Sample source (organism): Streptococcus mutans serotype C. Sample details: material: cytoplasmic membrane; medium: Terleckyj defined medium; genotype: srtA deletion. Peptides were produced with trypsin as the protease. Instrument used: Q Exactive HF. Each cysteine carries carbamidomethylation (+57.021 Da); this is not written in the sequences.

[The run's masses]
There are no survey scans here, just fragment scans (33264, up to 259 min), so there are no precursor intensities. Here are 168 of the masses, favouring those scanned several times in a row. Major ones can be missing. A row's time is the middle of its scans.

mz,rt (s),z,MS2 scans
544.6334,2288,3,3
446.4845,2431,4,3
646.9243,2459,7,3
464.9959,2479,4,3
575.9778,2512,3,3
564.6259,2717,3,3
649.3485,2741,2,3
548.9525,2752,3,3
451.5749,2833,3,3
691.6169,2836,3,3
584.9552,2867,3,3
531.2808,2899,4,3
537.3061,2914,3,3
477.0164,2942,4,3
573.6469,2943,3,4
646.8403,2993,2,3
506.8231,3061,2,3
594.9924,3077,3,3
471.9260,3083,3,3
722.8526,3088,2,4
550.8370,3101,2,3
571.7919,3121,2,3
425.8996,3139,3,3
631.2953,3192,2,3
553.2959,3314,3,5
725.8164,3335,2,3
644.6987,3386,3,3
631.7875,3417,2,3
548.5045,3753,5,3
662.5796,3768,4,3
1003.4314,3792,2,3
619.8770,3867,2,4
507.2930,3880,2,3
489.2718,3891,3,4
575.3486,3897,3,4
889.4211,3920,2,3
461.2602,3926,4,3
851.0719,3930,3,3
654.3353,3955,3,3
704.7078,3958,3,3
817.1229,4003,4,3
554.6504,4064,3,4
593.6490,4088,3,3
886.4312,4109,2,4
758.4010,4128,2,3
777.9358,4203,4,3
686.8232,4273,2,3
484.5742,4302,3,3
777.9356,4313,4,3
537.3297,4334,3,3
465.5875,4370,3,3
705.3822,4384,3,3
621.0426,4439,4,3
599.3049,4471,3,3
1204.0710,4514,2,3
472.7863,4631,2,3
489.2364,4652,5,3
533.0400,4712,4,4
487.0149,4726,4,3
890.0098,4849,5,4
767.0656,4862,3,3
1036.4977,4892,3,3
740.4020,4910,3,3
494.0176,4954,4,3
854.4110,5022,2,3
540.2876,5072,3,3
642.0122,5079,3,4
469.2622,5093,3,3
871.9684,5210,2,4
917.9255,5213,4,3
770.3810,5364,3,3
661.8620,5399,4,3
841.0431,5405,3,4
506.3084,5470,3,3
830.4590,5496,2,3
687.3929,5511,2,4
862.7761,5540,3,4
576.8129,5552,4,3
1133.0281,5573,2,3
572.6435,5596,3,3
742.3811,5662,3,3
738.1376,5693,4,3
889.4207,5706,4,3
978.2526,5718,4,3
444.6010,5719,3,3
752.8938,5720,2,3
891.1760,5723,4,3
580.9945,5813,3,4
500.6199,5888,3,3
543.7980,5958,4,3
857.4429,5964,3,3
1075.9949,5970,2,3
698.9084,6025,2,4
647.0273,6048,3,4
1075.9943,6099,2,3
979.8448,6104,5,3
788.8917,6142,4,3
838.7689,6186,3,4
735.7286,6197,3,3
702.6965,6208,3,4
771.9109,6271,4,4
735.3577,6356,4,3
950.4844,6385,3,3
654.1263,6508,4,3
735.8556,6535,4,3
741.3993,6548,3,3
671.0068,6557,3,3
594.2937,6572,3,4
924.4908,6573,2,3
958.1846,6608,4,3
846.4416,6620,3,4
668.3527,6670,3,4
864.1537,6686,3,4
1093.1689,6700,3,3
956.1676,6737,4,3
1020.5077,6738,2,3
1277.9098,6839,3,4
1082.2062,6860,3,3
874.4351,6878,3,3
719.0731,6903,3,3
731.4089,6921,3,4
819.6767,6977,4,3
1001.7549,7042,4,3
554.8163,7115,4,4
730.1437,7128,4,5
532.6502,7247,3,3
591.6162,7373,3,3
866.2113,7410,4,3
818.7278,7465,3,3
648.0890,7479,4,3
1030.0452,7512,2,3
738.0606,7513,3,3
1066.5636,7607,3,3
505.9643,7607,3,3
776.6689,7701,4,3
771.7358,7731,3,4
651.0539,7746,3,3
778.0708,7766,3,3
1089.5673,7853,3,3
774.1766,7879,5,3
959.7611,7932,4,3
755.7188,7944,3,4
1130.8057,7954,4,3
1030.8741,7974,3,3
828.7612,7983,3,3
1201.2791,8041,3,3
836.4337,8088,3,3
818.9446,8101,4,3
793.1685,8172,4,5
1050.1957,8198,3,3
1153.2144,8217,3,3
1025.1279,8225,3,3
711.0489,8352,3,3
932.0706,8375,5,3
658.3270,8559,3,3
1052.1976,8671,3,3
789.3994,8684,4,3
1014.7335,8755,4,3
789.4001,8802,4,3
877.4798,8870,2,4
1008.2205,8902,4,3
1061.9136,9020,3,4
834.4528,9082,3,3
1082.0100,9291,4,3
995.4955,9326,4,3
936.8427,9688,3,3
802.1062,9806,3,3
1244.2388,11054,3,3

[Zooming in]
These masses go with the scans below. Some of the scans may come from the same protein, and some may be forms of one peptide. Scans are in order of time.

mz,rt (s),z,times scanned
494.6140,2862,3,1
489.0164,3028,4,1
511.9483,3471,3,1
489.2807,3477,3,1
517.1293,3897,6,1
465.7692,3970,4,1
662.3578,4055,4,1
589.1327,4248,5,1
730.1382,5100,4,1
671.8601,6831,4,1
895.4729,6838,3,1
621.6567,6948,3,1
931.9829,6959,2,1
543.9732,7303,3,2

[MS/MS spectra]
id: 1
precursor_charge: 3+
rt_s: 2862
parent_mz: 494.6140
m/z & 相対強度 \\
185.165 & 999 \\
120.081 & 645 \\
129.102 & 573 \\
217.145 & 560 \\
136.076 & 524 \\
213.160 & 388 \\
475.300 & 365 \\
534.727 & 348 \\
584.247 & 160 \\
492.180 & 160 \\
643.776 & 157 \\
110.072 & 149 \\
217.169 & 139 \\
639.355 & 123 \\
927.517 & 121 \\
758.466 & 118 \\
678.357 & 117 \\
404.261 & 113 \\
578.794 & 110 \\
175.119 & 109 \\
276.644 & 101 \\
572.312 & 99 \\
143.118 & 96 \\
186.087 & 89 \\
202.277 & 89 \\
Peptide: LVLINNHSLGM[Oxidation]VR
Confidence: probable
Annotation: 110.072 imm(H); 175.119 y1; 185.165 a2; 213.160 b2; 578.794 y10(2+); 678.357 y6

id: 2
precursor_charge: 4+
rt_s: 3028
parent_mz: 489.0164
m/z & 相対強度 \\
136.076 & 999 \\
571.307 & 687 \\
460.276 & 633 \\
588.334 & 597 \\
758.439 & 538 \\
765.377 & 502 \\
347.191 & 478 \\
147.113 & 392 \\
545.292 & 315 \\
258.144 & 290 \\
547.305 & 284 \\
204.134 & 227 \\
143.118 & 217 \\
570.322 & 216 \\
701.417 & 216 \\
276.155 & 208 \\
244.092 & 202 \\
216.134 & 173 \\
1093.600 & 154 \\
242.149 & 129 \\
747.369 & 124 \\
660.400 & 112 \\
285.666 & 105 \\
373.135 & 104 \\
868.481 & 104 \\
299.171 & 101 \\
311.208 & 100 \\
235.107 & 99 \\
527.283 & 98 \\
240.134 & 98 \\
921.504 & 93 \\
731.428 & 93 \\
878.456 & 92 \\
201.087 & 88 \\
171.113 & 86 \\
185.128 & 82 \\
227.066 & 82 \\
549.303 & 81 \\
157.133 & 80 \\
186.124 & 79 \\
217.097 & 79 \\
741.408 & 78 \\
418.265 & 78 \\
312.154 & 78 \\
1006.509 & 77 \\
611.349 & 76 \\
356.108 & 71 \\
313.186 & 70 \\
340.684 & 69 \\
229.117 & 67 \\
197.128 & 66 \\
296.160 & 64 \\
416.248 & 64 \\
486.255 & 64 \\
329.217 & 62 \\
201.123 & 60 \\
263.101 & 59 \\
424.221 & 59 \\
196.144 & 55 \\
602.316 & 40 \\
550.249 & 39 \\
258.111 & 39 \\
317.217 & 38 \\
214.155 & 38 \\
Peptide: FDQEVIKPQHAIETIGK
Confidence: confident
Annotation: 147.113 y1; 186.124 y2-H2O; 201.123 y4-NH3(2+); 204.134 y2; 235.107 a2; 263.101 b2; 317.217 y3; 418.265 y4; 547.305 y5; 611.349 y11(2+); 660.400 y6; 731.428 y7; 868.481 y8; 1093.600 y10
Apparently also in the isolation window: SKLSEYGLQLAEK [z=3] - 216.134 b2; 276.155 y2; 329.217 b3; 347.191 y3; 416.248 b4; 460.276 y4; 545.292 b5; 588.334 y5; 701.417 y6; 758.439 y7; 765.377 b7; 878.456 b8; 921.504 y8

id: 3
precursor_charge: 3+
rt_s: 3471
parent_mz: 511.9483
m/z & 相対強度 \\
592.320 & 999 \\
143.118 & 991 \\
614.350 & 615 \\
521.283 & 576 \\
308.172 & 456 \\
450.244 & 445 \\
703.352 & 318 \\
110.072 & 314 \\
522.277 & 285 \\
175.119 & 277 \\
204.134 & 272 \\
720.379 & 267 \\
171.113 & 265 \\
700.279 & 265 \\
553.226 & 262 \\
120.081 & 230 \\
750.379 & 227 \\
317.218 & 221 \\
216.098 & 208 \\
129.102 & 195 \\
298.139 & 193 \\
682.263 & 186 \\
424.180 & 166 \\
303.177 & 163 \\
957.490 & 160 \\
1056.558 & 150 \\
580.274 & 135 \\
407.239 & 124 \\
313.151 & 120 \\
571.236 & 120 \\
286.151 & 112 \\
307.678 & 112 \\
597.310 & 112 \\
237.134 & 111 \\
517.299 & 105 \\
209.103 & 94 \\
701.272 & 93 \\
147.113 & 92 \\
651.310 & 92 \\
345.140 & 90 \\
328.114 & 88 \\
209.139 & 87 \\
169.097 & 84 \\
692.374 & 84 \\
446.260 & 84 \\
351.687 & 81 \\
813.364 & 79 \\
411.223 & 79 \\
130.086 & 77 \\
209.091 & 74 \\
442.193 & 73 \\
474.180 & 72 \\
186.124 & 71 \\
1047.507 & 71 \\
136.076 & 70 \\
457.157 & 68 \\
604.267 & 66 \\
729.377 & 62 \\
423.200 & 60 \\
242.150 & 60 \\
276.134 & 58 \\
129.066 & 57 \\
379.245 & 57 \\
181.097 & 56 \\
Peptide: AVVAHVDIDPAEIGK
Confidence: confident
Annotation: 110.072 imm(H); 129.102 y1-H2O; 130.086 y1-NH3; 143.118 a2; 147.113 y1; 171.113 b2; 186.124 y2-H2O; 204.134 y2; 298.139 int PAE; 307.678 y6(2+); 308.172 int VAH; 317.218 y3; 407.239 int VVAH; 411.223 int PAEI; 423.200 int AHVD; 446.260 y4; 517.299 y5; 597.310 y11(2+); 614.350 y6; 692.374 b7; 729.377 y7; 957.490 y9; 1056.558 y10
Apparently also in the isolation window: EPSQEELQAAFQR [z=3] - 175.119 y1; 303.177 y2; 442.193 b4; 450.244 y3; 521.283 y4; 571.236 b5; 592.320 y5; 700.279 b6; 720.379 y6; 813.364 b7

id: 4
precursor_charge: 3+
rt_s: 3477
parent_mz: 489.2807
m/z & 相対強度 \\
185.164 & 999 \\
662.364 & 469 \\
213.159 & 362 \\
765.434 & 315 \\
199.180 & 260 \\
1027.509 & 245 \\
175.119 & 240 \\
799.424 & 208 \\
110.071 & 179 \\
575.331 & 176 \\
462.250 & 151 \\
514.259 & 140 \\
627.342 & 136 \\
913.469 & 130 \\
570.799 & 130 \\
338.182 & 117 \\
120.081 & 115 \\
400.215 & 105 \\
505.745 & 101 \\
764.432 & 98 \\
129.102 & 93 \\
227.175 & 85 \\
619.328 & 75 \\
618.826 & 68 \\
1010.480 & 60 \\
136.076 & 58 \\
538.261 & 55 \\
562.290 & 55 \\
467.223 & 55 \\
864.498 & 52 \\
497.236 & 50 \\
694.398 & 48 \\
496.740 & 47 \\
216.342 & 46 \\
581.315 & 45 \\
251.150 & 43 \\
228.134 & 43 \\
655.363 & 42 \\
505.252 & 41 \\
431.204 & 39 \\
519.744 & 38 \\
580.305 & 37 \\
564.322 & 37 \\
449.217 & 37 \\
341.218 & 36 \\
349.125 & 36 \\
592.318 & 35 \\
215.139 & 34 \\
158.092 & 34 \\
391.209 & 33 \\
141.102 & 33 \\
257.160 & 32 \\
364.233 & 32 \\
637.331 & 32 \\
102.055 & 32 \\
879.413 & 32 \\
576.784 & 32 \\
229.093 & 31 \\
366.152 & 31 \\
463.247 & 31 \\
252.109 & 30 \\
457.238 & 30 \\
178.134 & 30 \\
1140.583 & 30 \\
Against scan 1, this peptide measures about 16.00 Da lighter. The peaks in common include scan 1's b2 and y1. Moved by the same mass, divided by the ion's charge: scan 1's y6 to 662.364, y10(2+) to 570.799.
Peptide: LVLINNHSLGMVR
Confidence: confident
Annotation: 110.071 imm(H); 158.092 y1-NH3; 175.119 y1; 185.164 a2; 199.180 int LI-CO; 213.159 b2; 227.175 int LI; 228.134 int IN; 229.093 int NN; 252.109 int NH; 257.160 y2-NH3; 338.182 int HSL; 341.218 int LIN; 366.152 int NNH; 391.209 y7-H2O(2+); 400.215 y7(2+); 457.238 y8(2+); 462.250 y4; 505.252 y9-H2O(2+); 505.745 y9-NH3(2+); 514.259 y9(2+); 562.290 y10-NH3(2+); 570.799 y10(2+); 575.331 y5; 618.826 y11-NH3(2+); 619.328 y11-NH3(2+) M+1; 627.342 y11(2+); 662.364 y6; 799.424 y7; 913.469 y8; 1010.480 y9-NH3; 1027.509 y9; 1140.583 y10

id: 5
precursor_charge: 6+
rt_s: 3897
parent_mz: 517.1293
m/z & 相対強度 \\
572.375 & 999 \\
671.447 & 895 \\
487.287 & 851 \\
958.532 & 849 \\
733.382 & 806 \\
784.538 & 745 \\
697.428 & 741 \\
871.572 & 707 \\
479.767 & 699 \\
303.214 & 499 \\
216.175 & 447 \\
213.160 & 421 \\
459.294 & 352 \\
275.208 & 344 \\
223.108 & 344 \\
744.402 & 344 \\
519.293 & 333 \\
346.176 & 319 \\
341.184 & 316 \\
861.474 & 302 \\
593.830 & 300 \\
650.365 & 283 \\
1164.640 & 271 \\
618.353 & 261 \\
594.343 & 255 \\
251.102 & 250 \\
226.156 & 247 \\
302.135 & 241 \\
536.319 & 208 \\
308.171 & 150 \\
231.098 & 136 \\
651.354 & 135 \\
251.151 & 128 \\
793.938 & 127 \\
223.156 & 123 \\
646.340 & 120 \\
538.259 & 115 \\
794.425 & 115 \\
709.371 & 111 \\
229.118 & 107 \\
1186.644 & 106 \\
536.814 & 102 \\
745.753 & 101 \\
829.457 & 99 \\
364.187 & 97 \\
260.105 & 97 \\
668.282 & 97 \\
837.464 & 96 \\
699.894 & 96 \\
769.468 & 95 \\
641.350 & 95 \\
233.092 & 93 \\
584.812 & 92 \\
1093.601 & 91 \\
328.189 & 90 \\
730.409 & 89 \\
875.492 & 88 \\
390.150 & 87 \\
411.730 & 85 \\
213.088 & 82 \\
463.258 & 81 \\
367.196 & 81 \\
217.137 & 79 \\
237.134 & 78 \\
Peptide: IVTEAVHIATTGRPGPVVIDLPKDVSEKR
Confidence: probable
Annotation: 213.160 b2; 302.135 int TEA; 303.214 y2; 308.171 int AVH; 328.189 int VID; 341.184 int PKD; 367.196 y6(2+); 479.767 y8(2+); 519.293 y4; 536.319 y9(2+); 584.812 y10-H2O(2+); 593.830 y10(2+); 618.353 y5; 641.350 y11-H2O(2+); 650.365 y11(2+); 699.894 y12(2+); 733.382 y6; 745.753 y21(3+); 861.474 y7; 958.532 y8; 1186.644 y10

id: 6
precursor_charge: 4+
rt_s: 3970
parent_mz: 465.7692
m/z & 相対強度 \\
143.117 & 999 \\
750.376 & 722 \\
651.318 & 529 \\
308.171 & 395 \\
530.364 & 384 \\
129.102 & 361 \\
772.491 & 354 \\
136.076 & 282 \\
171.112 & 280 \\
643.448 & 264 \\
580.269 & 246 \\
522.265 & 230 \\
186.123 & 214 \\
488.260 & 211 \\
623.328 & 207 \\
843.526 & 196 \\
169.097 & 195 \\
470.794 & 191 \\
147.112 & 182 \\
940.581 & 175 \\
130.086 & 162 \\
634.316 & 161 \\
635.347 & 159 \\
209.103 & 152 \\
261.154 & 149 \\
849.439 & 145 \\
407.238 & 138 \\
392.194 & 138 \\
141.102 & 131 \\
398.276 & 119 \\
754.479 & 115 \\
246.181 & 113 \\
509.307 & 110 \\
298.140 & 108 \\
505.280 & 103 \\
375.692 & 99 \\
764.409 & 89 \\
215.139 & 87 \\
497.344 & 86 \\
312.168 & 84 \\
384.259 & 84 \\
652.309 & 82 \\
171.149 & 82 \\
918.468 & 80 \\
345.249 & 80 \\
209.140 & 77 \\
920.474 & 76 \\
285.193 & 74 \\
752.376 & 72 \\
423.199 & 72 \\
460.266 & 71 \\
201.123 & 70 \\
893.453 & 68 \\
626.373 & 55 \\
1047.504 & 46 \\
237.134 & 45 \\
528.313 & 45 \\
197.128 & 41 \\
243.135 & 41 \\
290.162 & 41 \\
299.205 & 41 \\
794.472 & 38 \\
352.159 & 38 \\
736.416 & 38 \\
Compared with scan 3, this peptide measures about 326.22 Da heavier. The peaks in common include scan 3's b2 and y1. Moved by the same mass: scan 3's y2 to 530.364 (y5 here), y3 to 643.448 (y6 here), y4 to 772.491 (y7 here), y5 to 843.526 (y8 here), y6 to 940.581 (y9 here).
Peptide: AVVAHVDIDPAEIGKVVK
Confidence: confident
Annotation: 129.102 y1-H2O; 130.086 y1-NH3; 143.117 a2; 147.112 y1; 171.112 b2; 246.181 y2; 285.193 int GKV; 298.140 int PAE; 299.205 int IGK; 308.171 int VAH; 345.249 y3; 352.159 int HVD; 384.259 int GKVV; 398.276 int IGKV; 407.238 int VVAH; 423.199 int AHVD; 460.266 b5-H2O; 470.794 y9(2+); 530.364 y5; 643.448 y6; 754.479 y7-H2O; 772.491 y7; 843.526 y8; 920.474 b9; 940.581 y9
Apparently also in the isolation window: SRPFYLEIMNK [z=3] - 261.154 y2; 392.194 y3; 488.260 b4; 505.280 y4; 764.409 b6; 893.453 b7

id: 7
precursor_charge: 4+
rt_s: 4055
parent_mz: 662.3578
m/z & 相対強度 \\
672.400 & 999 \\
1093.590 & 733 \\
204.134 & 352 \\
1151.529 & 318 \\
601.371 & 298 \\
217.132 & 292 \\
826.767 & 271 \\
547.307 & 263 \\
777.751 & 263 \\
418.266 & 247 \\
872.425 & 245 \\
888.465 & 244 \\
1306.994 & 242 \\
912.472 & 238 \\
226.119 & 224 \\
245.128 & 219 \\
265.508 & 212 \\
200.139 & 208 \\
Relative to scan 2, the neutral mass is about 693.37 Da heavier. The peaks in common include that scan's y2, y4, y5 and y10.
Peptide: APFSYKFDQEVIKPQHAIETIGK
Confidence: probable
Annotation: 204.134 y2; 418.266 y4; 547.307 y5; 777.751 y20(3+); 826.767 y21(3+); 1093.590 y10

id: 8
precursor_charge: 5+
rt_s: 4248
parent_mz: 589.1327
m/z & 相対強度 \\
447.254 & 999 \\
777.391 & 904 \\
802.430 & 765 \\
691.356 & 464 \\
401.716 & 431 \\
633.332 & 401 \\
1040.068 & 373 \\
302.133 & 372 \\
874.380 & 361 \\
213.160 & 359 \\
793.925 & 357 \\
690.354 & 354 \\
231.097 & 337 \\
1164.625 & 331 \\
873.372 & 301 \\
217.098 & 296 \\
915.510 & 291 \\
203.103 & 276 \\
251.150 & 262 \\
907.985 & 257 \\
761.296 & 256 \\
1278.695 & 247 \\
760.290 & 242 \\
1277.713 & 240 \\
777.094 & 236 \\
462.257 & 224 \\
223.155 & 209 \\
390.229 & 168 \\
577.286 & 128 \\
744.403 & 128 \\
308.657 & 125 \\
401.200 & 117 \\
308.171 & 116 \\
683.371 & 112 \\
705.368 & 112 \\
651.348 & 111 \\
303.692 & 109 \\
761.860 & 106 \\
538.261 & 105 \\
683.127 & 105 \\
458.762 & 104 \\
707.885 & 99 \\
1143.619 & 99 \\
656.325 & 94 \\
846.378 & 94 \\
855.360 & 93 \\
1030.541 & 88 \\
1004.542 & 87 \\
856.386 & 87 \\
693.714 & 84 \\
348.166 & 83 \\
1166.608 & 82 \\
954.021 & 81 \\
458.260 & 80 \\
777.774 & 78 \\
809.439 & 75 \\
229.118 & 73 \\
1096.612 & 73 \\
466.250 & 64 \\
Against scan 5, the neutral mass is about 156.11 Da lighter. Recurring here: scan 5's b2. Shifted by that mass, divided by the ion's charge: scan 5's y5 to 462.257 (y4 here), y6 to 577.286 (y5 here), y7 to 705.368 (y6 here), y8 to 802.430 (y7 here), y8(2+) to 401.716 (y7(2+) here).
Peptide: IVTEAVHIATTGRPGPVVIDLPKDVSEK
Confidence: probable
Annotation: 213.160 b2; 302.133 int TEA; 308.171 int AVH; 401.200 int VTEA; 401.716 y7(2+); 458.260 y8(2+); 458.762 b9-H2O(2+); 462.257 y4; 577.286 y5; 656.325 int PKDVSE; 693.714 y20(3+); 705.368 y6; 777.094 y22(3+); 802.430 y7; 915.510 y8; 954.021 y18(2+); 1004.542 y19(2+); 1030.541 y9; 1040.068 y20(2+); 1096.612 y21(2+); 1143.619 y10

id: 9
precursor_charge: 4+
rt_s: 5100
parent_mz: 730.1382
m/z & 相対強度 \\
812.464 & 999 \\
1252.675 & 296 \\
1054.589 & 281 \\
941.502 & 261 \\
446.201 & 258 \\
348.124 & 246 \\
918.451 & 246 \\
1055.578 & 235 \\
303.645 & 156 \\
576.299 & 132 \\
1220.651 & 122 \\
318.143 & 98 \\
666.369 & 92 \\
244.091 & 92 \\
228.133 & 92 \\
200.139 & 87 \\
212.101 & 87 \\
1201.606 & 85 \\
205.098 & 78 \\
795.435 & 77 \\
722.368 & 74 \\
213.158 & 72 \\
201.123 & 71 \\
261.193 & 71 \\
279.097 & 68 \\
Peptide: VSSFNETTIKIPGYQPTIEPNNLQVK
Confidence: possible
Annotation: 200.139 int NL-CO; 212.101 int PN; 228.133 int NL; 244.091 int NE; 318.143 int PGY; 446.201 int PGYQ; 795.435 y7-NH3; 812.464 y7; 941.502 y8; 1054.589 y9; 1220.651 b11; 1252.675 y11

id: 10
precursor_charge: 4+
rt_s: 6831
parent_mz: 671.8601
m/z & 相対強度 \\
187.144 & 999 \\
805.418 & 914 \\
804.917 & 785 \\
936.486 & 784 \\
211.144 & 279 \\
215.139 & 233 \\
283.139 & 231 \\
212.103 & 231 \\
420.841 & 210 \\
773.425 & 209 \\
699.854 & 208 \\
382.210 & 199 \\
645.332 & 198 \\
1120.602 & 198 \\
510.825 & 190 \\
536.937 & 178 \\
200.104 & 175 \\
Peptide: TIFGYPGGAVLPLYDAIYKQDNIR
Confidence: probable
Annotation: 187.144 a2; 211.144 int LP; 212.103 int PGG; 215.139 b2; 283.139 int PGGA; 382.210 int PGGAV; 645.332 y5; 699.854 y11(2+); 773.425 y6; 804.917 y13(2+); 805.418 y13(2+) M+1; 936.486 y7; 1120.602 y9

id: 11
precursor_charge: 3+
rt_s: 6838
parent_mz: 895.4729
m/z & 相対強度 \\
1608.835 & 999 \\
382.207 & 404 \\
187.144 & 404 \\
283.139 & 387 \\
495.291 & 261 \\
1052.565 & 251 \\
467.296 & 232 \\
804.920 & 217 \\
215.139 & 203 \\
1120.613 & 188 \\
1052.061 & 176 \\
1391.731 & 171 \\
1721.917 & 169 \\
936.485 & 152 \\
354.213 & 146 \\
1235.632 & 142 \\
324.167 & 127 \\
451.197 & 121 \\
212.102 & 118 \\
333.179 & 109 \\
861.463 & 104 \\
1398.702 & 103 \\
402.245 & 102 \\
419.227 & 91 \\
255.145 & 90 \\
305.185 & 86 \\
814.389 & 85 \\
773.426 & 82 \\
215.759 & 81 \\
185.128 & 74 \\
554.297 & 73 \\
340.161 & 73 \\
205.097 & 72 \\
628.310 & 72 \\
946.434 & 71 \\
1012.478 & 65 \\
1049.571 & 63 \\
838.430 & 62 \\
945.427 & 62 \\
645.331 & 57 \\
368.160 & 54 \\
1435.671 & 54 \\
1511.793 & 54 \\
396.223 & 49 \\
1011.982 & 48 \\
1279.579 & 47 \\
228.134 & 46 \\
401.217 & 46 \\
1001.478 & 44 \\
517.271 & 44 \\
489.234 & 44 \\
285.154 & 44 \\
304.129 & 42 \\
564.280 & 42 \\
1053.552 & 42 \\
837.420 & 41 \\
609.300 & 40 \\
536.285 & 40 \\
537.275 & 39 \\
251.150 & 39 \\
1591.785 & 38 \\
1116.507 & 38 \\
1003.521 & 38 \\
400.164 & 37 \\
The same neutral mass as scan 10, at another charge and at about the same time. Recurring here: that scan's b2, y5, y6, y7, y9 and y13(2+).
Peptide: TIFGYPGGAVLPLYDAIYKQDNIR
Confidence: confident
Annotation: 185.128 int AI; 187.144 a2; 205.097 int FG; 212.102 int PGG; 215.139 b2; 228.134 int NI; 283.139 int PGGA; 285.154 int GGAV; 368.160 int FGY; 382.207 int PGGAV; 401.217 b4-H2O; 402.245 y3; 419.227 b4; 489.234 int PLYD; 495.291 int PGGAVL; 517.271 y4; 564.280 b5-H2O; 628.310 y5-NH3; 645.331 y5; 773.426 y6; 804.920 y13(2+); 861.463 y14(2+); 936.485 y7; 1049.571 y8; 1052.061 y19(2+); 1052.565 y19(2+) M+1; 1120.613 y9; 1235.632 y10; 1398.702 y11; 1511.793 y12; 1608.835 y13; 1721.917 y14

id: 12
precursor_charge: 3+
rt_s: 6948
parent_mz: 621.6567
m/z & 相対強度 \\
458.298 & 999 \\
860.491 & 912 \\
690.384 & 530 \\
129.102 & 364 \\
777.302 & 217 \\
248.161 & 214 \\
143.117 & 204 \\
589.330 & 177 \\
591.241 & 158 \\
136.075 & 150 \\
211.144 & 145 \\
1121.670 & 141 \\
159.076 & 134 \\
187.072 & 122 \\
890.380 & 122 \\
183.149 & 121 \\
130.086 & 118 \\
Peptide: DAFQEADIIGITMPITK
Confidence: confident
Annotation: 129.102 y1-H2O; 130.086 y1-NH3; 159.076 a2; 183.149 int PI-CO; 187.072 b2; 211.144 int PI; 248.161 y2; 458.298 y4; 589.330 y5; 591.241 b5; 690.384 y6; 777.302 b7; 860.491 y8; 890.380 b8

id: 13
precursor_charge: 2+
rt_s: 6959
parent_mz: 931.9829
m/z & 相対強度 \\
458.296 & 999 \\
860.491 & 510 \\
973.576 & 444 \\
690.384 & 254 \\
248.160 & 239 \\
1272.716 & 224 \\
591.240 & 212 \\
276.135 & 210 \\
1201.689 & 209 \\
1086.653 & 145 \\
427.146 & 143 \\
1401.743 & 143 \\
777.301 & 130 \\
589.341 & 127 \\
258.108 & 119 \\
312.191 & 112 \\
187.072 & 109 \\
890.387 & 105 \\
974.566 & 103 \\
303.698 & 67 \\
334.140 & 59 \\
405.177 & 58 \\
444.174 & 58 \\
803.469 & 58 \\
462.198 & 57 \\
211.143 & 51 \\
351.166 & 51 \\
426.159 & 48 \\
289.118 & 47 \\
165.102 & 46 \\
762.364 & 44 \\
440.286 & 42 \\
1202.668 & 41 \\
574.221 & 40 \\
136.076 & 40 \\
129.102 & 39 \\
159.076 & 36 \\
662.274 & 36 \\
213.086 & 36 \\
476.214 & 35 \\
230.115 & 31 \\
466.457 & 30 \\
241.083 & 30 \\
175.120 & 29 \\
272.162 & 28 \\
The same neutral mass as scan 12, at another charge and at about the same time. Shared peaks include that scan's b5, b7, b8, y2, y4, y5, y6 and y8.
Peptide: DAFQEADIIGITMPITK
Confidence: confident
Annotation: 129.102 y1-H2O; 159.076 a2; 187.072 b2; 211.143 int PI; 230.115 int QE-CO; 248.160 y2; 258.108 int QE; 272.162 int GIT; 276.135 int FQ; 312.191 int PIT; 334.140 b3; 405.177 int FQE; 440.286 y4-H2O; 444.174 int QEAD; 458.296 y4; 462.198 b4; 476.214 int AFQE; 574.221 b5-NH3; 589.341 y5; 591.240 b5; 662.274 b6; 690.384 y6; 777.301 b7; 803.469 y7; 860.491 y8; 890.387 b8; 973.576 y9; 1086.653 y10; 1201.689 y11; 1272.716 y12; 1401.743 y13

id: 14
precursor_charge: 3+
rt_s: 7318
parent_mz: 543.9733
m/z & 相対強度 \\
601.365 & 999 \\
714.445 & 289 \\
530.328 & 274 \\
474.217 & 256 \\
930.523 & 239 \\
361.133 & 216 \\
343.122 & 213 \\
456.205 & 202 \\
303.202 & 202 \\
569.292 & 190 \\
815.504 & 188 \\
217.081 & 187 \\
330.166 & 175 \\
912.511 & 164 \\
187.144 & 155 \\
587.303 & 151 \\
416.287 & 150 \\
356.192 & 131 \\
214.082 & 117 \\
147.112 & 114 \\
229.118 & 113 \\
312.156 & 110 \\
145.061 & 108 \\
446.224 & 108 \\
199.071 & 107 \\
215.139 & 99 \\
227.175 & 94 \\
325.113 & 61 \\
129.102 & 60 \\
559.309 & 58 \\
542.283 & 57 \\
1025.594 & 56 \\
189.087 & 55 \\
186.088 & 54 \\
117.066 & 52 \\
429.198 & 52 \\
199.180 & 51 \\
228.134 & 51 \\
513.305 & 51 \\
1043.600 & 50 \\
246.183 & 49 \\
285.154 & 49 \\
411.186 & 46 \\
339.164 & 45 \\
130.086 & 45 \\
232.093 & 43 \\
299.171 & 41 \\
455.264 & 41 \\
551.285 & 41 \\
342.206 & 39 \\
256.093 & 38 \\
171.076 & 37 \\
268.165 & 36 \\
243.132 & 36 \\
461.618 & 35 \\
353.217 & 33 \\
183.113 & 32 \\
Peptide: SGSEILLDTLANLGVK
Confidence: confident
Annotation: 117.066 a2; 129.102 y1-H2O; 130.086 y1-NH3; 145.061 b2; 147.112 y1; 186.088 int AN; 187.144 int TL-CO; 189.087 int SE-CO; 199.071 int SE-H2O; 199.180 int IL-CO; 214.082 b3-H2O; 215.139 int TL; 217.081 int SE; 227.175 int IL; 228.134 int NL; 229.118 int LD; 232.093 b3; 243.132 int EI; 246.183 y2; 285.154 int NLG; 299.171 int LAN; 303.202 y3; 312.156 int SEI-H2O; 330.166 int SEI; 343.122 b4-H2O; 356.192 int ANLG; 361.133 b4; 416.287 y4; 446.224 a5; 456.205 b5-H2O; 474.217 b5; 513.305 y5-NH3; 530.328 y5; 559.309 a6; 569.292 b6-H2O; 587.303 b6; 601.365 y6; 714.445 y7; 815.504 y8; 912.511 y9-H2O; 930.523 y9; 1025.594 y10-H2O; 1043.600 y10

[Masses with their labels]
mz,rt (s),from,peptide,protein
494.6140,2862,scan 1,LVLINNHSLGM[Oxidation]VR,Acetolactate synthase (A0AAX1K113)
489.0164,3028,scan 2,FDQEVIKPQHAIETIGK,Acetolactate synthase (A0AAX1K113)
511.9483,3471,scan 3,AVVAHVDIDPAEIGK,Acetolactate synthase (A0AAX1K113)
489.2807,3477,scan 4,LVLINNHSLGMVR,Acetolactate synthase (A0AAX1K113)
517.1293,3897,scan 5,IVTEAVHIATTGRPGPVVIDLPKDVSEKR,Acetolactate synthase (A0AAX1K113)
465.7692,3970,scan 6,AVVAHVDIDPAEIGKVVK,Acetolactate synthase (A0AAX1K113)
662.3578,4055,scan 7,APFSYKFDQEVIKPQHAIETIGK,Acetolactate synthase (A0AAX1K113)
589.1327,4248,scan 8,IVTEAVHIATTGRPGPVVIDLPKDVSEK,Acetolactate synthase (A0AAX1K113)
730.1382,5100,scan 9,VSSFNETTIKIPGYQPTIEPNNLQVK (uncertain),"Acetolactate synthase (A0AAX1K113), if the peptide is right"
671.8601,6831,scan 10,TIFGYPGGAVLPLYDAIYKQDNIR,Acetolactate synthase (A0AAX1K113)
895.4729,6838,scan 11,TIFGYPGGAVLPLYDAIYKQDNIR,Acetolactate synthase (A0AAX1K113)
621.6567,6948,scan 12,DAFQEADIIGITMPITK,Acetolactate synthase (A0AAX1K113)
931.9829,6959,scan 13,DAFQEADIIGITMPITK,Acetolactate synthase (A0AAX1K113)
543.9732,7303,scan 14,SGSEILLDTLANLGVK,Acetolactate synthase (A0AAX1K113)

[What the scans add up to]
- Scans 1, 2, 3, 4, 5, 6, 7, 8, 10, 11, 12, 13 and 14: 10 peptides of Acetolactate synthase (IGS65_006660, A0AAX1K113). These scans cover residues 11-50, 117-133, 147-175, 302-319, 359-381 and 468-480 of its 567 residues. Scan 9 may belong here too.